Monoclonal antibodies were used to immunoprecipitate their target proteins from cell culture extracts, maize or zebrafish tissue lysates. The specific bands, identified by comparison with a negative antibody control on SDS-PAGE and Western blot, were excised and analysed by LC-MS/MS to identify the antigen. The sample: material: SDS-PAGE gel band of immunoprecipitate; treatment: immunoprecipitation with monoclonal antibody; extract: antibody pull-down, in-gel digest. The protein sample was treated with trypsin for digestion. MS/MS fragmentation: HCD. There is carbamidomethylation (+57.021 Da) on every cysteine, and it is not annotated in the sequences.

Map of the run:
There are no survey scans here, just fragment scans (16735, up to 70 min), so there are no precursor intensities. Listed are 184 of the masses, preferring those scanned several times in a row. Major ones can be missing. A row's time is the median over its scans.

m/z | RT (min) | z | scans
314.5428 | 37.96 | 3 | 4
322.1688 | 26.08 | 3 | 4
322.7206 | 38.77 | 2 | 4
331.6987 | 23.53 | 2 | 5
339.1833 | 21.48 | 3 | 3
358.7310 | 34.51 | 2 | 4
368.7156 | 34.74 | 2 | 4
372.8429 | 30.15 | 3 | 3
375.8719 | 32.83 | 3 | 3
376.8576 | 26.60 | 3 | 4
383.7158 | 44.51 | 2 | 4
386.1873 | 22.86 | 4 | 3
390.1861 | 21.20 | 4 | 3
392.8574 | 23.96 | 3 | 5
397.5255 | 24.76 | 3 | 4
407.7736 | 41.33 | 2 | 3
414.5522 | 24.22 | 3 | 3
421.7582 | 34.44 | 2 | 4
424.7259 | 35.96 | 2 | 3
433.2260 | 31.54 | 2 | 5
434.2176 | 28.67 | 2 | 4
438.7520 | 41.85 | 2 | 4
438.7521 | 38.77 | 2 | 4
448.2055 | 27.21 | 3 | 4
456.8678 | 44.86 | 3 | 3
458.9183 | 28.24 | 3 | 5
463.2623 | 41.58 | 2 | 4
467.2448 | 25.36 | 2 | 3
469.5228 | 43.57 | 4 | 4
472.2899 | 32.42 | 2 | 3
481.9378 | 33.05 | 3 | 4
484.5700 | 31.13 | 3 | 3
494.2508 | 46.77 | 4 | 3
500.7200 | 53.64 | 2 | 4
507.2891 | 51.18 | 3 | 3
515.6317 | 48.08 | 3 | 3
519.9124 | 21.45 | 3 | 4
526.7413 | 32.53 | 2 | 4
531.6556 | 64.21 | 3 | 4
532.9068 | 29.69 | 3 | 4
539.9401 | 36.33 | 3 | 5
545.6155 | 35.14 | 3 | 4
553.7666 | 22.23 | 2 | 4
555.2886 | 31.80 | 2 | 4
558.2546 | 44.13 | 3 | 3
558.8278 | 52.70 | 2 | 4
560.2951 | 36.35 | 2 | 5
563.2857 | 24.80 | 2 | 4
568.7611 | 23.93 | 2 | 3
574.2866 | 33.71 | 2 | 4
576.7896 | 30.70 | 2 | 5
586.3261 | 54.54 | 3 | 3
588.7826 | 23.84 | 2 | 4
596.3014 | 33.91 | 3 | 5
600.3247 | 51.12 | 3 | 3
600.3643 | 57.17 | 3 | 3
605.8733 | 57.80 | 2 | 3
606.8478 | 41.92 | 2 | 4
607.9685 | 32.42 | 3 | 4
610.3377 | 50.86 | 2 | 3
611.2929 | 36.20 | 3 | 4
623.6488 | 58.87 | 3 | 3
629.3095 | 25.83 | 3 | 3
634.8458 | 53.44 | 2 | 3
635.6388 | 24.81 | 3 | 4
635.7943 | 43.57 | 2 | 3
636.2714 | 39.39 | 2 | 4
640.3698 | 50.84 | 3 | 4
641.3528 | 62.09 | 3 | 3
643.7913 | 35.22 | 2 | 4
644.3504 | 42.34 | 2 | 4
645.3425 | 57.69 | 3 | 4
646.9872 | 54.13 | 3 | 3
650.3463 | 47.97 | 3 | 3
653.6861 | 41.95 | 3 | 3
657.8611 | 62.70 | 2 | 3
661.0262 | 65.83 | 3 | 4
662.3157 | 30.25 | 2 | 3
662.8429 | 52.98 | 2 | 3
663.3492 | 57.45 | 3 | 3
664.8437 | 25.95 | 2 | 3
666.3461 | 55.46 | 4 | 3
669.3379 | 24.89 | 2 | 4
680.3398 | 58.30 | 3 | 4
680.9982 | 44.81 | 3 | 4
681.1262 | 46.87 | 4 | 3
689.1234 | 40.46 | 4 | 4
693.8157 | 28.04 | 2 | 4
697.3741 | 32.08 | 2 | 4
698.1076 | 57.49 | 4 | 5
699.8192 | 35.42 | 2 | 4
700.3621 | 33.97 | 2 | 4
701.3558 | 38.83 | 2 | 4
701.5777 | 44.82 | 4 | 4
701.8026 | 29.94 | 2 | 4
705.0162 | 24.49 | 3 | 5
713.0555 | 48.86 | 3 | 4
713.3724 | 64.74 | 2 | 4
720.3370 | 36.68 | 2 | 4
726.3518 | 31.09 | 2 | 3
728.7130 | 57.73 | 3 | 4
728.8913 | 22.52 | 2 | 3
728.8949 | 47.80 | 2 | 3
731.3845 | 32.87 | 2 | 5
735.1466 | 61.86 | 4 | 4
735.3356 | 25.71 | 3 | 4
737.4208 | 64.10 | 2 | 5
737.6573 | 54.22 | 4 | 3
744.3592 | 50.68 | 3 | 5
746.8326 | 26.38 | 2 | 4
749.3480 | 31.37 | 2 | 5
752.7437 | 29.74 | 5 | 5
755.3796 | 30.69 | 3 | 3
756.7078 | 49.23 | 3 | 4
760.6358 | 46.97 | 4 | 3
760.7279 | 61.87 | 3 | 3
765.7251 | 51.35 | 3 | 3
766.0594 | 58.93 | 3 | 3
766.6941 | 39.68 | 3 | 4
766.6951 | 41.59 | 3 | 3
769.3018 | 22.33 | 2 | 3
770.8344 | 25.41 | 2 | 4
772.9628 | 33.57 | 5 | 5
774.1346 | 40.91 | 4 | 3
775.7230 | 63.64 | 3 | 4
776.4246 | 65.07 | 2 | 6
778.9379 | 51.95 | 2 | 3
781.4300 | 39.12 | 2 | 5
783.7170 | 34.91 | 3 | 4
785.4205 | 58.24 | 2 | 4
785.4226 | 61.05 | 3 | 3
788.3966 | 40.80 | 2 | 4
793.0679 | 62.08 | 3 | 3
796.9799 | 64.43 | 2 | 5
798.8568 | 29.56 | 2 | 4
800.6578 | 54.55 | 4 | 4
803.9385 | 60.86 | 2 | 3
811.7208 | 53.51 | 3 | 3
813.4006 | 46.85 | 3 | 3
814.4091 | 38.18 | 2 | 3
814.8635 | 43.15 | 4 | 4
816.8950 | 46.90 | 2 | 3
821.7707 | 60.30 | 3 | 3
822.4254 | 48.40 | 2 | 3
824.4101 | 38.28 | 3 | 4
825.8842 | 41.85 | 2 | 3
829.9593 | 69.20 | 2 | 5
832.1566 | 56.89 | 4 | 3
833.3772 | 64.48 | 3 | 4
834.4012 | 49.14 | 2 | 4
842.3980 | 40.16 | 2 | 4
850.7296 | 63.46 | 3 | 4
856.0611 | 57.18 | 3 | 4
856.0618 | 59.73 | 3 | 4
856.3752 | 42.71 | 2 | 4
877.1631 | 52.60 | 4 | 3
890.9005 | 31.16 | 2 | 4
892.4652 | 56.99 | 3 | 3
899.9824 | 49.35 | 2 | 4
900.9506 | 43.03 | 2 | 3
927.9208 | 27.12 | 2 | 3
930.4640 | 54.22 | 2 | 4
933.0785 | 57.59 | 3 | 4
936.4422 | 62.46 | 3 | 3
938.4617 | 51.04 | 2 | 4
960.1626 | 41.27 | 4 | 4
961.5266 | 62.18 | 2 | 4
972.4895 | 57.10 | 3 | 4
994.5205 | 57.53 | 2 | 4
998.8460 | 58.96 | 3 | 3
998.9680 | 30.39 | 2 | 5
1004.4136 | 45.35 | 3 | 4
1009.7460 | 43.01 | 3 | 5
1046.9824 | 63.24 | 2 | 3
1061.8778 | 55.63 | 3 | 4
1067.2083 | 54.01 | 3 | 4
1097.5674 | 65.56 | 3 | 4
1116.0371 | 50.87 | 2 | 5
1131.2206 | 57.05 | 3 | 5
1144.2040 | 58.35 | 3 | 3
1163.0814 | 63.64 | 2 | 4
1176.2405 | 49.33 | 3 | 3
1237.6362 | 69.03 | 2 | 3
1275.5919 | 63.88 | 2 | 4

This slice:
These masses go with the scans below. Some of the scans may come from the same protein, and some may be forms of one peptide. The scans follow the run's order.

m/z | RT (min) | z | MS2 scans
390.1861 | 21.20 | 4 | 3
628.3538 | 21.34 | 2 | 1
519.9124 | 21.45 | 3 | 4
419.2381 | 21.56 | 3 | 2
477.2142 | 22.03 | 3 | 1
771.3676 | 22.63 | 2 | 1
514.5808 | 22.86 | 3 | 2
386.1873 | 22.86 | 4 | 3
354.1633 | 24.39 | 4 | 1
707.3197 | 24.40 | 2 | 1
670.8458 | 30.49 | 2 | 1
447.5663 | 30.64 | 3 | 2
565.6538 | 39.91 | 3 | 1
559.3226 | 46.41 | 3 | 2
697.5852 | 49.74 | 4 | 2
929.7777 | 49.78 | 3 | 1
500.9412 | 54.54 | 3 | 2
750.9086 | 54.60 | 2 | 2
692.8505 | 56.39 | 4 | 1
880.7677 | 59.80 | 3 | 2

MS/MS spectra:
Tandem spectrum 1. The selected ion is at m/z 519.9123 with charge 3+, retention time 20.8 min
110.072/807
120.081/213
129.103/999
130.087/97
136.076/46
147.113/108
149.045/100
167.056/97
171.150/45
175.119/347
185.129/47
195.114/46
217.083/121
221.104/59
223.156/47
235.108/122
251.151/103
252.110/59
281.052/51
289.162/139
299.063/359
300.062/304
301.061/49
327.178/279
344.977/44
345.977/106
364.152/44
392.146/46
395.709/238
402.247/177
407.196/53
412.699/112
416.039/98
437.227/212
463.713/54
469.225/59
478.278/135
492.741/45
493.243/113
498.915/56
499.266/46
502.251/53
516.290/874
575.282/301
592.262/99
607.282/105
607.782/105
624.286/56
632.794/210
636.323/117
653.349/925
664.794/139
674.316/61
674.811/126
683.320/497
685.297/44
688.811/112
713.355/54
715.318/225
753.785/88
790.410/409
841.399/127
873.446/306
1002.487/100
Peptide: KTDFEM[Oxidation]HHNINR (very high)
Fragment ions: y1 (175.12); y2 (289.16); y3 (402.25); y4 (516.29); y5 (653.35); y5(2+) (327.18); y6 (790.41); y6(2+) (395.71); y7(2+) (469.23); y9(2+) (607.28); y10(2+) (664.79); y11(2+) (715.32); y4-17 (499.27); y5-17 (636.32); y7-64 (873.45); y7-64(2+) (437.23); y8-64 (1002.49); y9-64(2+) (575.28); y10-64(2+) (632.79); y11-64(2+) (683.32); int TD (217.08); int HN (252.11); int TDF (364.15); int DFE (392.15); int HHNI (502.25); imm. H (110.07); imm. F (120.08); y9(2+) iso1 (607.78)

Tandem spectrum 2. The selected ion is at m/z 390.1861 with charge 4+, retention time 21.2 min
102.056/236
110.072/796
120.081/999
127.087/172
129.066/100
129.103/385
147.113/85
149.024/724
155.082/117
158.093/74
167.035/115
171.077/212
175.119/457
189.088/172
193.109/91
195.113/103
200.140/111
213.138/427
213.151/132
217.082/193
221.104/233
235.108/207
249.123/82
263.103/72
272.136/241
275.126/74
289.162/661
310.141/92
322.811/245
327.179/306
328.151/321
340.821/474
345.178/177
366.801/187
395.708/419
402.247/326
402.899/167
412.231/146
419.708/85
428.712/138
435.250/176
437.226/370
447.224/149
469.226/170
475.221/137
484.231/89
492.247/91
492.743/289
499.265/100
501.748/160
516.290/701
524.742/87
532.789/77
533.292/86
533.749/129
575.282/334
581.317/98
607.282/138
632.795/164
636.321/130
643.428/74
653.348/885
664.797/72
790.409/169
The same neutral mass as scan 1, at another charge and at about the same time. Shared peaks include scan 1's y4, y5, y5(2+), y6, y6(2+), y7(2+), y9(2+) and y10(2+).
Peptide: KTDFEM[Oxidation]HHNINR (very high)
Fragment ions: y1 (175.12); y2 (289.16); y3 (402.25); y4 (516.29); y5 (653.35); y5(2+) (327.18); y6 (790.41); y6(2+) (395.71); y7(2+) (469.23); y8(2+) (533.75); y9(2+) (607.28); y10(2+) (664.80); b3 (345.18); b4 (492.25); y1-17 (158.09); y2-17 (272.14); y4-17 (499.27); y5-17 (636.32); y7-64(2+) (437.23); y8-64(2+) (501.75); y8-18(2+) (524.74); y9-64(2+) (575.28); y10-64(2+) (632.80); b3-17 (328.15); b4-17 (475.22); int TD-28 (189.09); int TD (217.08); int DF-28 (235.11); int DF (263.10); int HH (275.13); imm. E (102.06); imm. H (110.07); imm. F (120.08)

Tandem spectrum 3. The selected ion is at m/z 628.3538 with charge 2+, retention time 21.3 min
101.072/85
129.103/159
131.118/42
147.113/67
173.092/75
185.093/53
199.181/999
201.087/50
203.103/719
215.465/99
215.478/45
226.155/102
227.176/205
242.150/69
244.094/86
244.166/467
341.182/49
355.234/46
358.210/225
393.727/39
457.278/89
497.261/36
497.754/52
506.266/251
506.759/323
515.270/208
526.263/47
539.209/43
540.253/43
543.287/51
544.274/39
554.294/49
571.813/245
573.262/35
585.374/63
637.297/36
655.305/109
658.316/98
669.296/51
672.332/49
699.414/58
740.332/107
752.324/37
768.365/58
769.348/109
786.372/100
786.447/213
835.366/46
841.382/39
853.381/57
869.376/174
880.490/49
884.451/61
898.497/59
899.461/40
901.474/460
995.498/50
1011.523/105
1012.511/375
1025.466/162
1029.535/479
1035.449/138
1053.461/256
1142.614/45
Peptide: IIQDSNKVNPK (very high)
Fragment ions: y1 (147.11); y2 (244.17); y3 (358.21); y4 (457.28); y5 (585.37); y6 (699.41); y7 (786.45); y7(2+) (393.73); y8 (901.47); y9 (1029.54); y9(2+) (515.27); y10 (1142.61); y10(2+) (571.81); b2 (227.18); b3 (355.23); b8 (898.50); y1-18 (129.10); y2-18 (226.16); y3-17 (341.18); y8-17 (884.45); y9-18 (1011.52); y9-17 (1012.51); y9-18(2+) (506.27); y9-17(2+) (506.76); b8-18 (880.49); a2 (199.18); int IQ (242.15); int QD (244.09); imm. Q (101.07)

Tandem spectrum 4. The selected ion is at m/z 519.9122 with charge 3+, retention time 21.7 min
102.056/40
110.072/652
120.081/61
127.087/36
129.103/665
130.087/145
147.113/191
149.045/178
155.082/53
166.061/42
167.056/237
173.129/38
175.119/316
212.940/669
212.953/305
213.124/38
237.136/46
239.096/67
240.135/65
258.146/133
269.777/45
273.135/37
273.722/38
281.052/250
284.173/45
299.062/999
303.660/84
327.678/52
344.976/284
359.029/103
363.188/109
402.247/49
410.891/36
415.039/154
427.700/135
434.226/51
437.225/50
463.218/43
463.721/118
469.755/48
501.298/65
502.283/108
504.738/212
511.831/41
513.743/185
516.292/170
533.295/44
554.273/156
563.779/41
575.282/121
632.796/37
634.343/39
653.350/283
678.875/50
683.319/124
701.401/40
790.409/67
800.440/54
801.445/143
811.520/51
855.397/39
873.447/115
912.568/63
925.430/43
The same precursor as scan 1. The peaks in common include scan 1's y1, y3, y4, y5 and y6.
Peptide: KTDFEM[Oxidation]HHNINR (high)
Fragment ions: y1 (175.12); y3 (402.25); y4 (516.29); y5 (653.35); y6 (790.41); y7-64 (873.45); b2-17 (213.12); imm. E (102.06); imm. H (110.07); imm. F (120.08)
Likely also present: HYRGPAGDATVASEK (3+), giving y1 (147.11); y3 (363.19); y4 (434.23); y5 (533.30); y6 (634.34); b9 (925.43)

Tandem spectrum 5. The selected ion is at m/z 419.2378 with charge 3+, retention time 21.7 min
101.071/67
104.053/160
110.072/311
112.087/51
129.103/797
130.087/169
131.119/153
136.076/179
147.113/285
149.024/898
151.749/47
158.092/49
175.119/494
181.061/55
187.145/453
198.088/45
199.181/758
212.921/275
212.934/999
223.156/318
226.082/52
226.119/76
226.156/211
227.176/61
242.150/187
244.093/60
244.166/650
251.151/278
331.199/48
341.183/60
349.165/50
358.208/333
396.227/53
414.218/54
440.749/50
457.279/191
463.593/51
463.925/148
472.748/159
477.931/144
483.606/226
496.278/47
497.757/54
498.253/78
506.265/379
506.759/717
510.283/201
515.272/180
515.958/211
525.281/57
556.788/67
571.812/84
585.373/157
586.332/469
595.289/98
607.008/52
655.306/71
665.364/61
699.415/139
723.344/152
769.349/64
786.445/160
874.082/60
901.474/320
The same neutral mass as scan 3, in a different charge state and at about the same time. The peaks in common include scan 3's y3, y4, y5, y6, y7, y8, y9(2+) and y10(2+).
Peptide: IIQDSNKVNPK (very high)
Fragment ions: y1 (147.11); y2 (244.17); y3 (358.21); y4 (457.28); y5 (585.37); y6 (699.42); y7 (786.45); y8 (901.47); y9(2+) (515.27); y10(2+) (571.81); b2 (227.18); y1-18 (129.10); y1-17 (130.09); y2-18 (226.16); y3-17 (341.18); y9-18(2+) (506.27); y9-17(2+) (506.76); b8-18(2+) (440.75); a2 (199.18); imm. Q (101.07)

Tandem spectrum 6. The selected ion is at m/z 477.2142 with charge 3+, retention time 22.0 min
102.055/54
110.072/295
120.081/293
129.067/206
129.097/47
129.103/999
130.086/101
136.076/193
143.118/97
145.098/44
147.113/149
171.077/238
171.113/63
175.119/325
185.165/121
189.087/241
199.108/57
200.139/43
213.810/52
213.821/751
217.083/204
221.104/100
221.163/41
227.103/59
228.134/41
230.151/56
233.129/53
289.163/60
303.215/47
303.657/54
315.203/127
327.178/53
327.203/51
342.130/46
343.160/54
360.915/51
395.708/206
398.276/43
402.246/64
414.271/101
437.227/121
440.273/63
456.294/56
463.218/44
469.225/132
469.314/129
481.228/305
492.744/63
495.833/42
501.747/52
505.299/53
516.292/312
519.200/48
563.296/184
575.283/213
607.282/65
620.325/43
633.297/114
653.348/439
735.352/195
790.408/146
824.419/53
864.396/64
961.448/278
Relative to scan 4, this peptide measures about 128.09 Da lighter. Shared peaks include scan 4's y1, y3, y4, y5 and y6.
Peptide: TDFEM[Oxidation]HHNINR (very high)
Fragment ions: y1 (175.12); y2 (289.16); y3 (402.25); y4 (516.29); y5 (653.35); y5(2+) (327.18); y6 (790.41); y6(2+) (395.71); y7(2+) (469.23); y9(2+) (607.28); b2 (217.08); y7-64(2+) (437.23); y9-64(2+) (575.28); a2 (189.09); imm. E (102.06); imm. H (110.07); imm. F (120.08)
Likely also present: AKGLVPEDDTKEK (3+), giving y1 (147.11); b2 (200.14); b5 (469.31); y4 (505.30); y5 (620.33); y6 (735.35); y7 (864.40); y8 (961.45)

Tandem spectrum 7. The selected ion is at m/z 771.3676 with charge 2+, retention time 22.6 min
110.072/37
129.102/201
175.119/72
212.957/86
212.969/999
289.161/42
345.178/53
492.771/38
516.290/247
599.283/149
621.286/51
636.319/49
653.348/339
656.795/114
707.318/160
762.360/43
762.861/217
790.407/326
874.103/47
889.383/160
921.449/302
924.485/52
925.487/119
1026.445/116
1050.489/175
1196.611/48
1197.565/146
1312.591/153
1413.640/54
Compared with scan 4, the neutral mass is about 15.99 Da lighter. Recurring here: scan 4's y1, y4, y5 and y6.
Peptide: KTDFEMHHNINR (very high)
Fragment ions: y1 (175.12); y2 (289.16); y4 (516.29); y5 (653.35); y6 (790.41); y7 (921.45); y8 (1050.49); y9 (1197.57); y9(2+) (599.28); y10 (1312.59); y10(2+) (656.80); y11 (1413.64); y11(2+) (707.32); b3 (345.18); b5 (621.29); b7 (889.38); b8 (1026.45); y5-17 (636.32); p-18(2+) (762.36); p-17(2+) (762.86); imm. H (110.07)

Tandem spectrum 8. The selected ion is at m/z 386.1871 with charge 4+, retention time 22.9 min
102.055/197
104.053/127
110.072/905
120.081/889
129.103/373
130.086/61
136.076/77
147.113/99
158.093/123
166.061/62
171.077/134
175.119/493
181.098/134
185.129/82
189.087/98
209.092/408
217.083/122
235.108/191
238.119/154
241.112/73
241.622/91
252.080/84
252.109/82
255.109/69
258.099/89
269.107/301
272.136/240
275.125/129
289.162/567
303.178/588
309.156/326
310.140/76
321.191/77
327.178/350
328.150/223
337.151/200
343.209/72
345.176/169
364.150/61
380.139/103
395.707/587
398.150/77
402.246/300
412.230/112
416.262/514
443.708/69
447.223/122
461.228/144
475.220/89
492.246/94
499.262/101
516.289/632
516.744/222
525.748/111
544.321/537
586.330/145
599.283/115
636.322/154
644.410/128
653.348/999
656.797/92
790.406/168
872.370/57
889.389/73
Same neutral mass as scan 7, in a different charge state and at about the same time. Shared peaks include scan 7's b7, y1, y2, y4, y5, y6, y9(2+) and y10(2+).
Peptide: KTDFEMHHNINR (very high)
Fragment ions: y1 (175.12); y2 (289.16); y3 (402.25); y4 (516.29); y5 (653.35); y5(2+) (327.18); y6 (790.41); y6(2+) (395.71); y7(2+) (461.23); y8(2+) (525.75); y9(2+) (599.28); y10(2+) (656.80); b3 (345.18); b4 (492.25); b7 (889.39); y1-17 (158.09); y2-17 (272.14); y4-17 (499.26); y5-17 (636.32); y8-18(2+) (516.74); b3-17 (328.15); b4-17 (475.22); int TD-28 (189.09); int TD (217.08); int MH-28 (241.11); int HN (252.11); int MH (269.11); int HH (275.13); int TDF (364.15); int EMH-18 (380.14); int EMH (398.15); imm. E (102.06); imm. M (104.05); imm. H (110.07); imm. F (120.08)

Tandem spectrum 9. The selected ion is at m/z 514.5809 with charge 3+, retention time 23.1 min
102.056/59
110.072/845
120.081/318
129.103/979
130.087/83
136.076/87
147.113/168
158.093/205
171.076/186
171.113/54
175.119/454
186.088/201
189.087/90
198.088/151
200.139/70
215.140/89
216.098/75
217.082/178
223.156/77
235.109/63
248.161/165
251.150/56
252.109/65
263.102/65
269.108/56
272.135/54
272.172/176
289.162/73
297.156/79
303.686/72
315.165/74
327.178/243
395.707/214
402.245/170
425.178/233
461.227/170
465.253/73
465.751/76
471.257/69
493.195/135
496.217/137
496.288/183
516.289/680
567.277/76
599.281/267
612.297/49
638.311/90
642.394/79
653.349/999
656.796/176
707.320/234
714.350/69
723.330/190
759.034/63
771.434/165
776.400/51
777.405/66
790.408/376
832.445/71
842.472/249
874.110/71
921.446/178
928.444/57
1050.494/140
Same neutral mass as scan 7, at another charge and at about the same time. Shared peaks include scan 7's y4, y5, y6, y7, y8, y9(2+), y10(2+) and y11(2+).
Peptide: KTDFEMHHNINR (very high)
Fragment ions: y1 (175.12); y2 (289.16); y3 (402.25); y4 (516.29); y5 (653.35); y5(2+) (327.18); y6 (790.41); y6(2+) (395.71); y7 (921.45); y7(2+) (461.23); y8 (1050.49); y9(2+) (599.28); y10(2+) (656.80); y11(2+) (707.32); y1-17 (158.09); y2-17 (272.14); int TD-28 (189.09); int TD (217.08); int DF-28 (235.11); int HN (252.11); int DF (263.10); int MH (269.11); int TDFE (493.20); imm. E (102.06); imm. H (110.07); imm. F (120.08)

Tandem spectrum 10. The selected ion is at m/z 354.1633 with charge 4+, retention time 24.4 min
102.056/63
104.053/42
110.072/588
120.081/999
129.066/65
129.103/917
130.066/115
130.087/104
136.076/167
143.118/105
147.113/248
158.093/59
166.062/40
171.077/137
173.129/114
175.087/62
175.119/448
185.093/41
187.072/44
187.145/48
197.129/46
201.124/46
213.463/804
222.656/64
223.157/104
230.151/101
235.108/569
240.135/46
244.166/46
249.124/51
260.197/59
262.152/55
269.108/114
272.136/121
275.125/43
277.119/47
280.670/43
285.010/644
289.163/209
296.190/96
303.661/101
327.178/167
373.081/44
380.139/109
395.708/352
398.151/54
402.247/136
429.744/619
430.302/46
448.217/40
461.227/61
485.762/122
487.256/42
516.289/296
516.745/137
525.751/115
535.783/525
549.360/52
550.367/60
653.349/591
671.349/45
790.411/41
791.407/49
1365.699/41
Relative to scan 6, the neutral mass is about 16.00 Da lighter. Shared peaks include that scan's y1, y2, y3, y4, y5, y5(2+), y6 and y6(2+). Shifted by that mass, divided by the ion's charge: that scan's y7(2+) to 461.23.
Peptide: TDFEMHHNINR (very high)
Fragment ions: y1 (175.12); y2 (289.16); y3 (402.25); y4 (516.29); y5 (653.35); y5(2+) (327.18); y6 (790.41); y6(2+) (395.71); y7(2+) (461.23); y8(2+) (525.75); y1-17 (158.09); y2-17 (272.14); y8-18(2+) (516.75); int EMH-18 (380.14); int EMH (398.15); imm. E (102.06); imm. M (104.05); imm. H (110.07); imm. F (120.08)

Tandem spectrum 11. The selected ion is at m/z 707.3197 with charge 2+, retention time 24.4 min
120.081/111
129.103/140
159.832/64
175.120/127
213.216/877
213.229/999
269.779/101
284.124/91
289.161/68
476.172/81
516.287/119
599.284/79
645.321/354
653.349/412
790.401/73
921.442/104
Same neutral mass as scan 10, at another charge and at about the same time. The peaks in common include that scan's y1, y2, y4, y5 and y6.
Peptide: TDFEMHHNINR (very high)
Fragment ions: y1 (175.12); y2 (289.16); y4 (516.29); y5 (653.35); y6 (790.40); y7 (921.44); y9(2+) (599.28); imm. F (120.08)

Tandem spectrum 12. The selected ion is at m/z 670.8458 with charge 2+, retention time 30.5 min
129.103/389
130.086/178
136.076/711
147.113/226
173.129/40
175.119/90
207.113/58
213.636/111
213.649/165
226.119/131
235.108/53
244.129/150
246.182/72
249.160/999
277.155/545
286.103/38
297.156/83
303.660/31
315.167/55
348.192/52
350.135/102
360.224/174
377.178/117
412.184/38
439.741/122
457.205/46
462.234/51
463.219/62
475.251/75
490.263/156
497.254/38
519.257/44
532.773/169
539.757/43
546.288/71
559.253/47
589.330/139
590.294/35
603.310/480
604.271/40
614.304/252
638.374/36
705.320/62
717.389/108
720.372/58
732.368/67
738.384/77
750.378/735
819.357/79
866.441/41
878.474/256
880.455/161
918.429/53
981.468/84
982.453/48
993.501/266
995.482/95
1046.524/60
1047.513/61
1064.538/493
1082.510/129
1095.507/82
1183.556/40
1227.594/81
Peptide: LYADKFGADNVK (very high)
Fragment ions: y1 (147.11); y2 (246.18); y3 (360.22); y4 (475.25); y5 (546.29); y6 (603.31); y7 (750.38); y8 (878.47); y8(2+) (439.74); y9 (993.50); y9(2+) (497.25); y10 (1064.54); y10(2+) (532.77); y11 (1227.59); y11(2+) (614.30); b2 (277.16); b3 (348.19); b4 (463.22); b6 (738.38); b8 (866.44); b9 (981.47); b10 (1095.51); y1-18 (129.10); y1-17 (130.09); y7-18 (732.37); y10-18 (1046.52); y10-17 (1047.51); b6-18 (720.37); a2 (249.16); int YA-28 (207.11); int YA (235.11); int DK (244.13); int ADK (315.17); int YAD (350.14); int ADKF (462.23); imm. Y (136.08)
Likely also present: ASTSDYQVISDR (2+), giving y1 (175.12); y3 (377.18); y4 (490.26); y5 (589.33); y6 (717.39); y7 (880.46); y8 (995.48); y9 (1082.51); y10 (1183.56)

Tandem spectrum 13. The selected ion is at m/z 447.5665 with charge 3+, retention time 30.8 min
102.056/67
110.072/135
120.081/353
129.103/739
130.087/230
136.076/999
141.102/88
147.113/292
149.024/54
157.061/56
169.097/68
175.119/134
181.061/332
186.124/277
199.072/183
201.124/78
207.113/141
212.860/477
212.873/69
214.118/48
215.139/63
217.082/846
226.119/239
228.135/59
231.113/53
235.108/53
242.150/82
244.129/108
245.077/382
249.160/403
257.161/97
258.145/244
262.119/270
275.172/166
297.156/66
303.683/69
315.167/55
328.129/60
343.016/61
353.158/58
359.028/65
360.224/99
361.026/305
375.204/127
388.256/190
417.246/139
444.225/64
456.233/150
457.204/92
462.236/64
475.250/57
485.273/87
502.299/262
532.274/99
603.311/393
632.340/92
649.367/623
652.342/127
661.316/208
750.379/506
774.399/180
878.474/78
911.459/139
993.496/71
The same neutral mass as scan 12, in a different charge state and at about the same time. Shared peaks include scan 12's y1, y3, y4, y6, y7, y8 and y9.
Peptide: LYADKFGADNVK (very high)
Fragment ions: y1 (147.11); y3 (360.22); y4 (475.25); y6 (603.31); y7 (750.38); y8 (878.47); y9 (993.50); y1-18 (129.10); y1-17 (130.09); a2 (249.16); int ADK (315.17); int ADKF (462.24); imm. F (120.08); imm. Y (136.08)

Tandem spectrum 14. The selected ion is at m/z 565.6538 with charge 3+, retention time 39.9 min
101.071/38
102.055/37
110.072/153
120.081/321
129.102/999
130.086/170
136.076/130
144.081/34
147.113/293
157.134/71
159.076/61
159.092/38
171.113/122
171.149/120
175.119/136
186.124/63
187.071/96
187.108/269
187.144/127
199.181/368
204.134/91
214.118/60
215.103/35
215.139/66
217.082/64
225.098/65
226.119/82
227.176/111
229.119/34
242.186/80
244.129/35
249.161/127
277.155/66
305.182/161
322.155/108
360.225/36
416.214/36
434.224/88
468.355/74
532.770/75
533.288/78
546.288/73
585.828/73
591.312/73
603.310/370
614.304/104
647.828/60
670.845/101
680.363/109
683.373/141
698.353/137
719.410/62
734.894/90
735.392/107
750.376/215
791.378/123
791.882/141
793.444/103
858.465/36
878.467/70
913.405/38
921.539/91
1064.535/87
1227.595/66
Relative to scan 13, the neutral mass is about 354.26 Da heavier. Shared peaks include scan 13's y1, y3, y6, y7 and y8.
Peptide: LLKLYADKFGADNVK (very high)
Fragment ions: y1 (147.11); y3 (360.23); y5 (546.29); y6 (603.31); y7 (750.38); y8 (878.47); y10 (1064.54); y10(2+) (532.77); y11 (1227.60); y11(2+) (614.30); y12(2+) (670.85); y13(2+) (734.89); b2 (227.18); b4 (468.36); y1-18 (129.10); y1-17 (130.09); a2 (199.18); imm. F (120.08); imm. Y (136.08); y13(2+) iso1 (735.39)
Likely also present: LGETDEEKLFVETGK (3+), giving b2 (171.11); y2 (204.13); y3 (305.18); y4 (434.22); y6 (680.36); y7 (793.44); y8 (921.54)

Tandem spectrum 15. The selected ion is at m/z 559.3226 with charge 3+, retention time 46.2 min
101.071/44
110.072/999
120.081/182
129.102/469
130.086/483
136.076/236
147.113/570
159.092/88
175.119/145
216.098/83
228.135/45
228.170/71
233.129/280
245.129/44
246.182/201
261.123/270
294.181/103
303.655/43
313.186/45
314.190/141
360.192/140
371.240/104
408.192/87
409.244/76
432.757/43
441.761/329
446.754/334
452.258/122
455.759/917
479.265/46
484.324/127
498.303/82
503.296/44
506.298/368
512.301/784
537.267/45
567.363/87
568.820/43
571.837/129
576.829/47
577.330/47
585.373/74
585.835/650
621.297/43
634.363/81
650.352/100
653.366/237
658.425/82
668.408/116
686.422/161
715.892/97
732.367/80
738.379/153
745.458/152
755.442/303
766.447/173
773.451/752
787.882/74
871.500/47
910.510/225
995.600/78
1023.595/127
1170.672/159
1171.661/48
Peptide: RTILTTSHLFPYVK (very high)
Fragment ions: y1 (147.11); y2 (246.18); y3 (409.24); y4 (506.30); y5 (653.37); y6 (766.45); y7(2+) (452.26); b3 (371.24); b4 (484.32); b5 (585.37); b6 (686.42); b7 (773.45); b8 (910.51); b8(2+) (455.76); b9 (1023.60); b9(2+) (512.30); b10 (1170.67); b10(2+) (585.84); b11(2+) (634.36); b12(2+) (715.89); y1-18 (129.10); y1-17 (130.09); y2-18 (228.17); b5-18 (567.36); b6-18 (668.41); b7-18 (755.44); b8-18(2+) (446.75); b9-18(2+) (503.30); b10-18(2+) (576.83); a6 (658.43); a7 (745.46); a9 (995.60); int PY-28 (233.13); int FP (245.13); int PY (261.12); int PYV (360.19); int FPY (408.19); imm. H (110.07); imm. F (120.08); imm. Y (136.08); b10-18(2+) iso1 (577.33)

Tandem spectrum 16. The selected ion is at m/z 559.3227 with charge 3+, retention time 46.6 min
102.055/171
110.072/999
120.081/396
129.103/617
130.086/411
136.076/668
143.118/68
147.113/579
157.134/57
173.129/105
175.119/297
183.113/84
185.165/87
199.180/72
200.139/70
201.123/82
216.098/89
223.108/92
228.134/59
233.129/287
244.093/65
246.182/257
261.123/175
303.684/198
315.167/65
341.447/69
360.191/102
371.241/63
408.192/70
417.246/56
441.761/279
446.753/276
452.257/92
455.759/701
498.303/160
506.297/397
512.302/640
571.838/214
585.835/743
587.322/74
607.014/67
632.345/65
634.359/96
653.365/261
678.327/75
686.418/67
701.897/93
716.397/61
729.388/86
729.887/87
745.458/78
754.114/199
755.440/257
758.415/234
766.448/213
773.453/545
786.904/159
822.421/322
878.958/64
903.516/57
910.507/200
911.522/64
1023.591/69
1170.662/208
Same precursor as scan 15 and at about the same time. The peaks in common include scan 15's b10(2+), b11(2+), y1, y2, y4, y5, y6 and y7(2+).
Peptide: RTILTTSHLFPYVK (very high)
Fragment ions: y1 (147.11); y2 (246.18); y4 (506.30); y5 (653.37); y6 (766.45); y7 (903.52); y7(2+) (452.26); b3 (371.24); b6 (686.42); b7 (773.45); b8 (910.51); b8(2+) (455.76); b9 (1023.59); b9(2+) (512.30); b10 (1170.66); b10(2+) (585.84); b11(2+) (634.36); y1-18 (129.10); y1-17 (130.09); b7-18 (755.44); b8-18(2+) (446.75); a7 (745.46); int PY-28 (233.13); int PY (261.12); int PYV (360.19); int FPY (408.19); imm. H (110.07); imm. F (120.08); imm. Y (136.08)

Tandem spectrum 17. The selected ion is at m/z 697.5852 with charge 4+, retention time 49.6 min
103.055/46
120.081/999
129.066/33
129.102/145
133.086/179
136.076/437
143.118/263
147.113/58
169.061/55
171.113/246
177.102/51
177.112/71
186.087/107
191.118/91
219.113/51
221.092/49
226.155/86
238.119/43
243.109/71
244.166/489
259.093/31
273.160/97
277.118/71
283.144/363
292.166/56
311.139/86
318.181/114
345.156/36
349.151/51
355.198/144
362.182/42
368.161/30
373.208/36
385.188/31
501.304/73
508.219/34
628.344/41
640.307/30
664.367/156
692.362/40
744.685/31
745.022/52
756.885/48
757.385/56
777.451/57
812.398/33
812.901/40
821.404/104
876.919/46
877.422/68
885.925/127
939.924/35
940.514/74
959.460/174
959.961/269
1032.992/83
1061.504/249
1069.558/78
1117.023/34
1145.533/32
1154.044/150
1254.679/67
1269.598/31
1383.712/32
Peptide: VAFYGQGFFEEEEGKEYIYKEPK (very high)
Fragment ions: y1 (147.11); y2 (244.17); y3 (373.21); y4 (501.30); y5 (664.37); y6 (777.45); y7 (940.51); y8 (1069.56); y10 (1254.68); y11 (1383.71); y11(2+) (692.36); y12(2+) (756.89); y13(2+) (821.40); y14(2+) (885.93); y15(2+) (959.46); y16(2+) (1032.99); y17(2+) (1061.50); y19(2+) (1154.04); b2 (171.11); b3 (318.18); y1-18 (129.10); y2-18 (226.16); y3-18 (355.20); y13-18(2+) (812.40); y14-18(2+) (876.92); y18-17(2+) (1117.02); y19-17(2+) (1145.53); a2 (143.12); int GQ (186.09); int AF-28 (191.12); int AF (219.11); int YG (221.09); int GQG (243.11); int EE (259.09); int FE (277.12); int FY-28 (283.14); int YK (292.17); int FY (311.14); int YGQ (349.15); int FYG (368.16); imm. F (120.08); imm. Y (136.08); y12(2+) iso1 (757.39); y13-18(2+) iso1 (812.90); y14-18(2+) iso1 (877.42); y15(2+) iso1 (959.96)

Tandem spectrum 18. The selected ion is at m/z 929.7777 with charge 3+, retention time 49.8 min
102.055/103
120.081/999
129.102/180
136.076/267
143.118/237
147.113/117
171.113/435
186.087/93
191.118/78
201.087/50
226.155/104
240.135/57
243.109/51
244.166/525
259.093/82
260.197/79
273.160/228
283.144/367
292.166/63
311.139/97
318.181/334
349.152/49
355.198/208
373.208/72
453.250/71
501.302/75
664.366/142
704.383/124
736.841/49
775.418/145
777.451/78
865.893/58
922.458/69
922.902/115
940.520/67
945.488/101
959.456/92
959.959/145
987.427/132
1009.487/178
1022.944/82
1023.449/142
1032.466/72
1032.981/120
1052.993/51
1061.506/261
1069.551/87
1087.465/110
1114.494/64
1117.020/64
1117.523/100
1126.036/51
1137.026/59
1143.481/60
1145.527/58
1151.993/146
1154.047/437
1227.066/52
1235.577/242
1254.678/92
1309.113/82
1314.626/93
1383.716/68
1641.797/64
The same neutral mass as scan 17, at another charge and at about the same time. Shared peaks include scan 17's y6, y7, y8, y10, y11, y15(2+), y17(2+) and y19(2+).
Peptide: VAFYGQGFFEEEEGKEYIYKEPK (very high)
Fragment ions: y1 (147.11); y2 (244.17); y3 (373.21); y4 (501.30); y5 (664.37); y6 (777.45); y7 (940.52); y8 (1069.55); y10 (1254.68); y11 (1383.72); y13 (1641.80); y15(2+) (959.46); y17(2+) (1061.51); y19(2+) (1154.05); y20(2+) (1235.58); y21(2+) (1309.11); b2 (171.11); b3 (318.18); y1-18 (129.10); y2-18 (226.16); y3-18 (355.20); y17-17(2+) (1052.99); y18-17(2+) (1117.02); y19-17(2+) (1145.53); y20-17(2+) (1227.07); a2 (143.12); int GQG (243.11); int EE (259.09); int FY-28 (283.14); int YK (292.17); int FY (311.14); int YGQ (349.15); imm. E (102.06); imm. F (120.08); imm. Y (136.08); y15(2+) iso1 (959.96); y18-17(2+) iso1 (1117.52)
Likely also present: NAEKELTDRNWDQEDEAEEVGTFSM[Oxidation]ASEEVLK (4+), giving b2 (186.09); y2 (260.20); y6 (704.38); y7 (775.42); y8 (922.46); y9 (1009.49); y12 (1314.63)

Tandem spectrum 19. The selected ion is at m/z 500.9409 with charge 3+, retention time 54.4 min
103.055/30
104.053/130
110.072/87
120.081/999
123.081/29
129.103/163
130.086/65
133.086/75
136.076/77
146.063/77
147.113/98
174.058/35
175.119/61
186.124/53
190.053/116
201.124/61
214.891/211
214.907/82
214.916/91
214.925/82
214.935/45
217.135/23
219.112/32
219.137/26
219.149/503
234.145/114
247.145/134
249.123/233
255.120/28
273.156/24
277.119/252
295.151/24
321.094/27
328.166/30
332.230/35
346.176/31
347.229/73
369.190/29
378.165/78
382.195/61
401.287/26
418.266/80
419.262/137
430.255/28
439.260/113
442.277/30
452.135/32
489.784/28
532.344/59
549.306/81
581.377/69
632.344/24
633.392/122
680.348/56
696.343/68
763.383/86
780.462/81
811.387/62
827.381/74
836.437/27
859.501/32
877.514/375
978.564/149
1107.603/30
Peptide: FVFETPFTLSGKK (very high)
Fragment ions: y1 (147.11); y3 (332.23); y4 (419.26); y5 (532.34); y6 (633.39); y7 (780.46); y8 (877.51); y8(2+) (439.26); y9 (978.56); y9(2+) (489.78); y10 (1107.60); b2 (247.15); y1-18 (129.10); y1-17 (130.09); y8-18 (859.50); y8-18(2+) (430.26); a2 (219.15); int GK (186.12); int LS (201.12); int FT (249.12); int SGK (273.16); int FE (277.12); int TPF-18 (328.17); int TPF (346.18); int FET (378.17); imm. F (120.08)

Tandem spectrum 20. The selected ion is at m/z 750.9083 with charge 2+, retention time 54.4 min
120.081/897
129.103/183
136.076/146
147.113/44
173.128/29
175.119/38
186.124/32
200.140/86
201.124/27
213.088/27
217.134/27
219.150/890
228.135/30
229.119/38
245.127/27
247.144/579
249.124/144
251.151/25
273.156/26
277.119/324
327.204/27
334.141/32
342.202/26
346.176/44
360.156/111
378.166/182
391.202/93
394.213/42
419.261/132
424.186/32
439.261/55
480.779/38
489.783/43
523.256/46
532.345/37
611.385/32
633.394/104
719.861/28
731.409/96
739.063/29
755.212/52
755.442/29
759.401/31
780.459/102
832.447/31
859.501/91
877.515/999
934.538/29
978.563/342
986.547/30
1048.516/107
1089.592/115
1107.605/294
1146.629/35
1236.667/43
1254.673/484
The same neutral mass as scan 19, in a different charge state and at about the same time. Shared peaks include that scan's y5, y6, y7, y8, y8(2+), y9, y9(2+) and y10.
Peptide: FVFETPFTLSGKK (very high)
Fragment ions: y1 (147.11); y4 (419.26); y5 (532.35); y6 (633.39); y7 (780.46); y8 (877.52); y8(2+) (439.26); y9 (978.56); y9(2+) (489.78); y10 (1107.61); y11 (1254.67); b2 (247.14); b3 (394.21); b4 (523.26); y1-18 (129.10); y8-18 (859.50); y9-18(2+) (480.78); y10-18 (1089.59); y11-18 (1236.67); a2 (219.15); int LS-28 (173.13); int GK (186.12); int LS (201.12); int PF-28 (217.13); int PF (245.13); int FT (249.12); int SGK (273.16); int FE (277.12); int TPF (346.18); int FET-18 (360.16); int FET (378.17); imm. F (120.08)

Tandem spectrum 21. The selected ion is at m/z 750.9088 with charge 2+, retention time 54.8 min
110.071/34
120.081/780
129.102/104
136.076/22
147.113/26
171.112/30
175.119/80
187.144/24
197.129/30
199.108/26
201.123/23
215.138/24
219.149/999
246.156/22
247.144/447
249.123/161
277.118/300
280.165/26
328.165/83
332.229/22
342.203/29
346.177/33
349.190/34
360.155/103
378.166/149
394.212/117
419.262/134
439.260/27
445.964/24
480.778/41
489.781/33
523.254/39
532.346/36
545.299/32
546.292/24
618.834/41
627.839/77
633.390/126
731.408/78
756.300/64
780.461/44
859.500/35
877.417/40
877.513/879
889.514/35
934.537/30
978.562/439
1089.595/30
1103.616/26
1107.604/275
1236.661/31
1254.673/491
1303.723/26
The same precursor as scan 20 and at about the same time. Shared peaks include scan 20's y6, y7, y8, y8(2+), y9, y9(2+), y10 and y11.
Peptide: FVFETPFTLSGKK (very high)
Fragment ions: y1 (147.11); y3 (332.23); y4 (419.26); y5 (532.35); y6 (633.39); y7 (780.46); y8 (877.51); y8(2+) (439.26); y9 (978.56); y9(2+) (489.78); y10 (1107.60); y11 (1254.67); y11(2+) (627.84); b2 (247.14); b3 (394.21); b4 (523.25); y1-18 (129.10); y8-18 (859.50); y9-18(2+) (480.78); y10-18 (1089.60); y10-18(2+) (545.30); y11-18 (1236.66); y11-18(2+) (618.83); a2 (219.15); int TP-28 (171.11); int TL-28 (187.14); int TL-18 (197.13); int TP (199.11); int LS (201.12); int TL (215.14); int FT (249.12); int FE (277.12); int TPF-18 (328.17); int TPF (346.18); int FET-18 (360.16); int FET (378.17); int PFTLS (546.29); imm. F (120.08)

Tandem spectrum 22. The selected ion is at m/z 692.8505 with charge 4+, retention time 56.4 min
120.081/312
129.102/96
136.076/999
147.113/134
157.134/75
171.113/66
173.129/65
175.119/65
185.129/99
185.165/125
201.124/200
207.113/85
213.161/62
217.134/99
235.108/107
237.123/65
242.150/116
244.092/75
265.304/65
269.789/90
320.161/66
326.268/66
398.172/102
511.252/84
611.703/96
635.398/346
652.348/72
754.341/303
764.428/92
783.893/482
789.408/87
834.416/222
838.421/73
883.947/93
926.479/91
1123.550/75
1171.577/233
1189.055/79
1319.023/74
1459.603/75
Peptide: YAYIQVTYVTPFFEEKEIEDRK (high)
Fragment ions: y1 (147.11); y6 (789.41); y12(2+) (783.89); y13(2+) (834.42); y14(2+) (883.95); b2 (235.11); b3 (398.17); b4 (511.25); y1-18 (129.10); a2 (207.11); int VT-28 (173.13); int VT (201.12); int IQ (242.15); imm. F (120.08); imm. Y (136.08)

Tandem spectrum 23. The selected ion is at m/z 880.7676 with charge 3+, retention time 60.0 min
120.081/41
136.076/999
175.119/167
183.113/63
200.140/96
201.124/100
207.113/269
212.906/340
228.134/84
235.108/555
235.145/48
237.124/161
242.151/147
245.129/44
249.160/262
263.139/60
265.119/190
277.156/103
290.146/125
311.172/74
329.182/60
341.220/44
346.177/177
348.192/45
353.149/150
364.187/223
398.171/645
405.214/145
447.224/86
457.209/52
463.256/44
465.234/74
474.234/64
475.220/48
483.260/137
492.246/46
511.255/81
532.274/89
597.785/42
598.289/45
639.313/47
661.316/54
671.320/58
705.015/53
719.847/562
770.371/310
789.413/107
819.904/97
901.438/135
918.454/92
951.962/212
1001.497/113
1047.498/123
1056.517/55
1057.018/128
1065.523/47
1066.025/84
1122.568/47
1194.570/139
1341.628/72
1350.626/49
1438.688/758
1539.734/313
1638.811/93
Relative to scan 22, this peptide measures about 128.09 Da lighter. Shared peaks include scan 22's b2, b3 and b4. Shifted by that mass, divided by the ion's charge: that scan's y6 to 661.32 (y5 here), y12(2+) to 719.85 (y11(2+) here), y13(2+) to 770.37 (y12(2+) here), y14(2+) to 819.90 (y13(2+) here).
Peptide: YAYIQVTYVTPFFEEKEIEDR (very high)
Fragment ions: y1 (175.12); y2 (290.15); y4 (532.27); y5 (661.32); y6 (789.41); y7 (918.45); y8 (1047.50); y9 (1194.57); y9(2+) (597.79); y10 (1341.63); y10(2+) (671.32); y11 (1438.69); y11(2+) (719.85); y12 (1539.73); y12(2+) (770.37); y13 (1638.81); y13(2+) (819.90); y14(2+) (901.44); y15(2+) (951.96); y16(2+) (1001.50); y17(2+) (1065.52); b2 (235.11); b3 (398.17); b4 (511.26); b5 (639.31); y17-18(2+) (1056.52); y17-17(2+) (1057.02); a2 (207.11); a4 (483.26); int VT-18 (183.11); int QV-28 (200.14); int VT (201.12); int QV (228.13); int YV-28 (235.15); int TY-28 (237.12); int IQ (242.15); int PF (245.13); int YI-28 (249.16); int YV (263.14); int TY (265.12); int YI (277.16); int QVT-18 (311.17); int QVT (329.18); int IQV (341.22); int TPF (346.18); int AYI (348.19); int VTY (364.19); int YIQ (405.21); int VTYV (463.26); int TYVT (465.23); int QVTY (492.25); imm. F (120.08); imm. Y (136.08); y9(2+) iso1 (598.29); y17(2+) iso1 (1066.03)

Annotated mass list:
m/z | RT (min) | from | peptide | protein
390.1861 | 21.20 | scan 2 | KTDFEM[Oxidation]HHNINR | DOCK10
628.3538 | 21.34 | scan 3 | IIQDSNKVNPK | DOCK10
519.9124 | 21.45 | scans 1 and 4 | KTDFEM[Oxidation]HHNINR | DOCK10
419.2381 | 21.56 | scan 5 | IIQDSNKVNPK | DOCK10
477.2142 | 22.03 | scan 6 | TDFEM[Oxidation]HHNINR | DOCK10
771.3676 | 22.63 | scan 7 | KTDFEMHHNINR | DOCK10
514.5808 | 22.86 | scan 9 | KTDFEMHHNINR | DOCK10
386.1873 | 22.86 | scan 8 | KTDFEMHHNINR | DOCK10
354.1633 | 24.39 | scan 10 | TDFEMHHNINR | DOCK10
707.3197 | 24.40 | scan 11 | TDFEMHHNINR | DOCK10
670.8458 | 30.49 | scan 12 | LYADKFGADNVK | DOCK10
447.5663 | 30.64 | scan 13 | LYADKFGADNVK | DOCK10
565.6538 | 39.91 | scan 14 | LLKLYADKFGADNVK | DOCK10
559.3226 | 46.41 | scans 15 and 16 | RTILTTSHLFPYVK | DOCK10
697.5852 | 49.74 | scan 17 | VAFYGQGFFEEEEGKEYIYKEPK | DOCK10
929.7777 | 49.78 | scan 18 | VAFYGQGFFEEEEGKEYIYKEPK | DOCK10
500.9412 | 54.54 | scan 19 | FVFETPFTLSGKK | DOCK10
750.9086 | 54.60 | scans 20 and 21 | FVFETPFTLSGKK | DOCK10
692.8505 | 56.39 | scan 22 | YAYIQVTYVTPFFEEKEIEDRK | DOCK10
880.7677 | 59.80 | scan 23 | YAYIQVTYVTPFFEEKEIEDR | DOCK10

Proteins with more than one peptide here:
- Scans 1, 2, 3, 4, 5, 6, 7, 8, 9, 10, 11, 12, 13, 14, 15, 16, 17, 18, 19, 20, 21, 22 and 23: 10 peptides of Dedicator of cytokinesis protein 10 (DOCK10, Q96BY6, Homo sapiens). These scans cover residues 1880-1902, 1913-1938, 1944-1989 and 2000-2013 of its 2186 residues.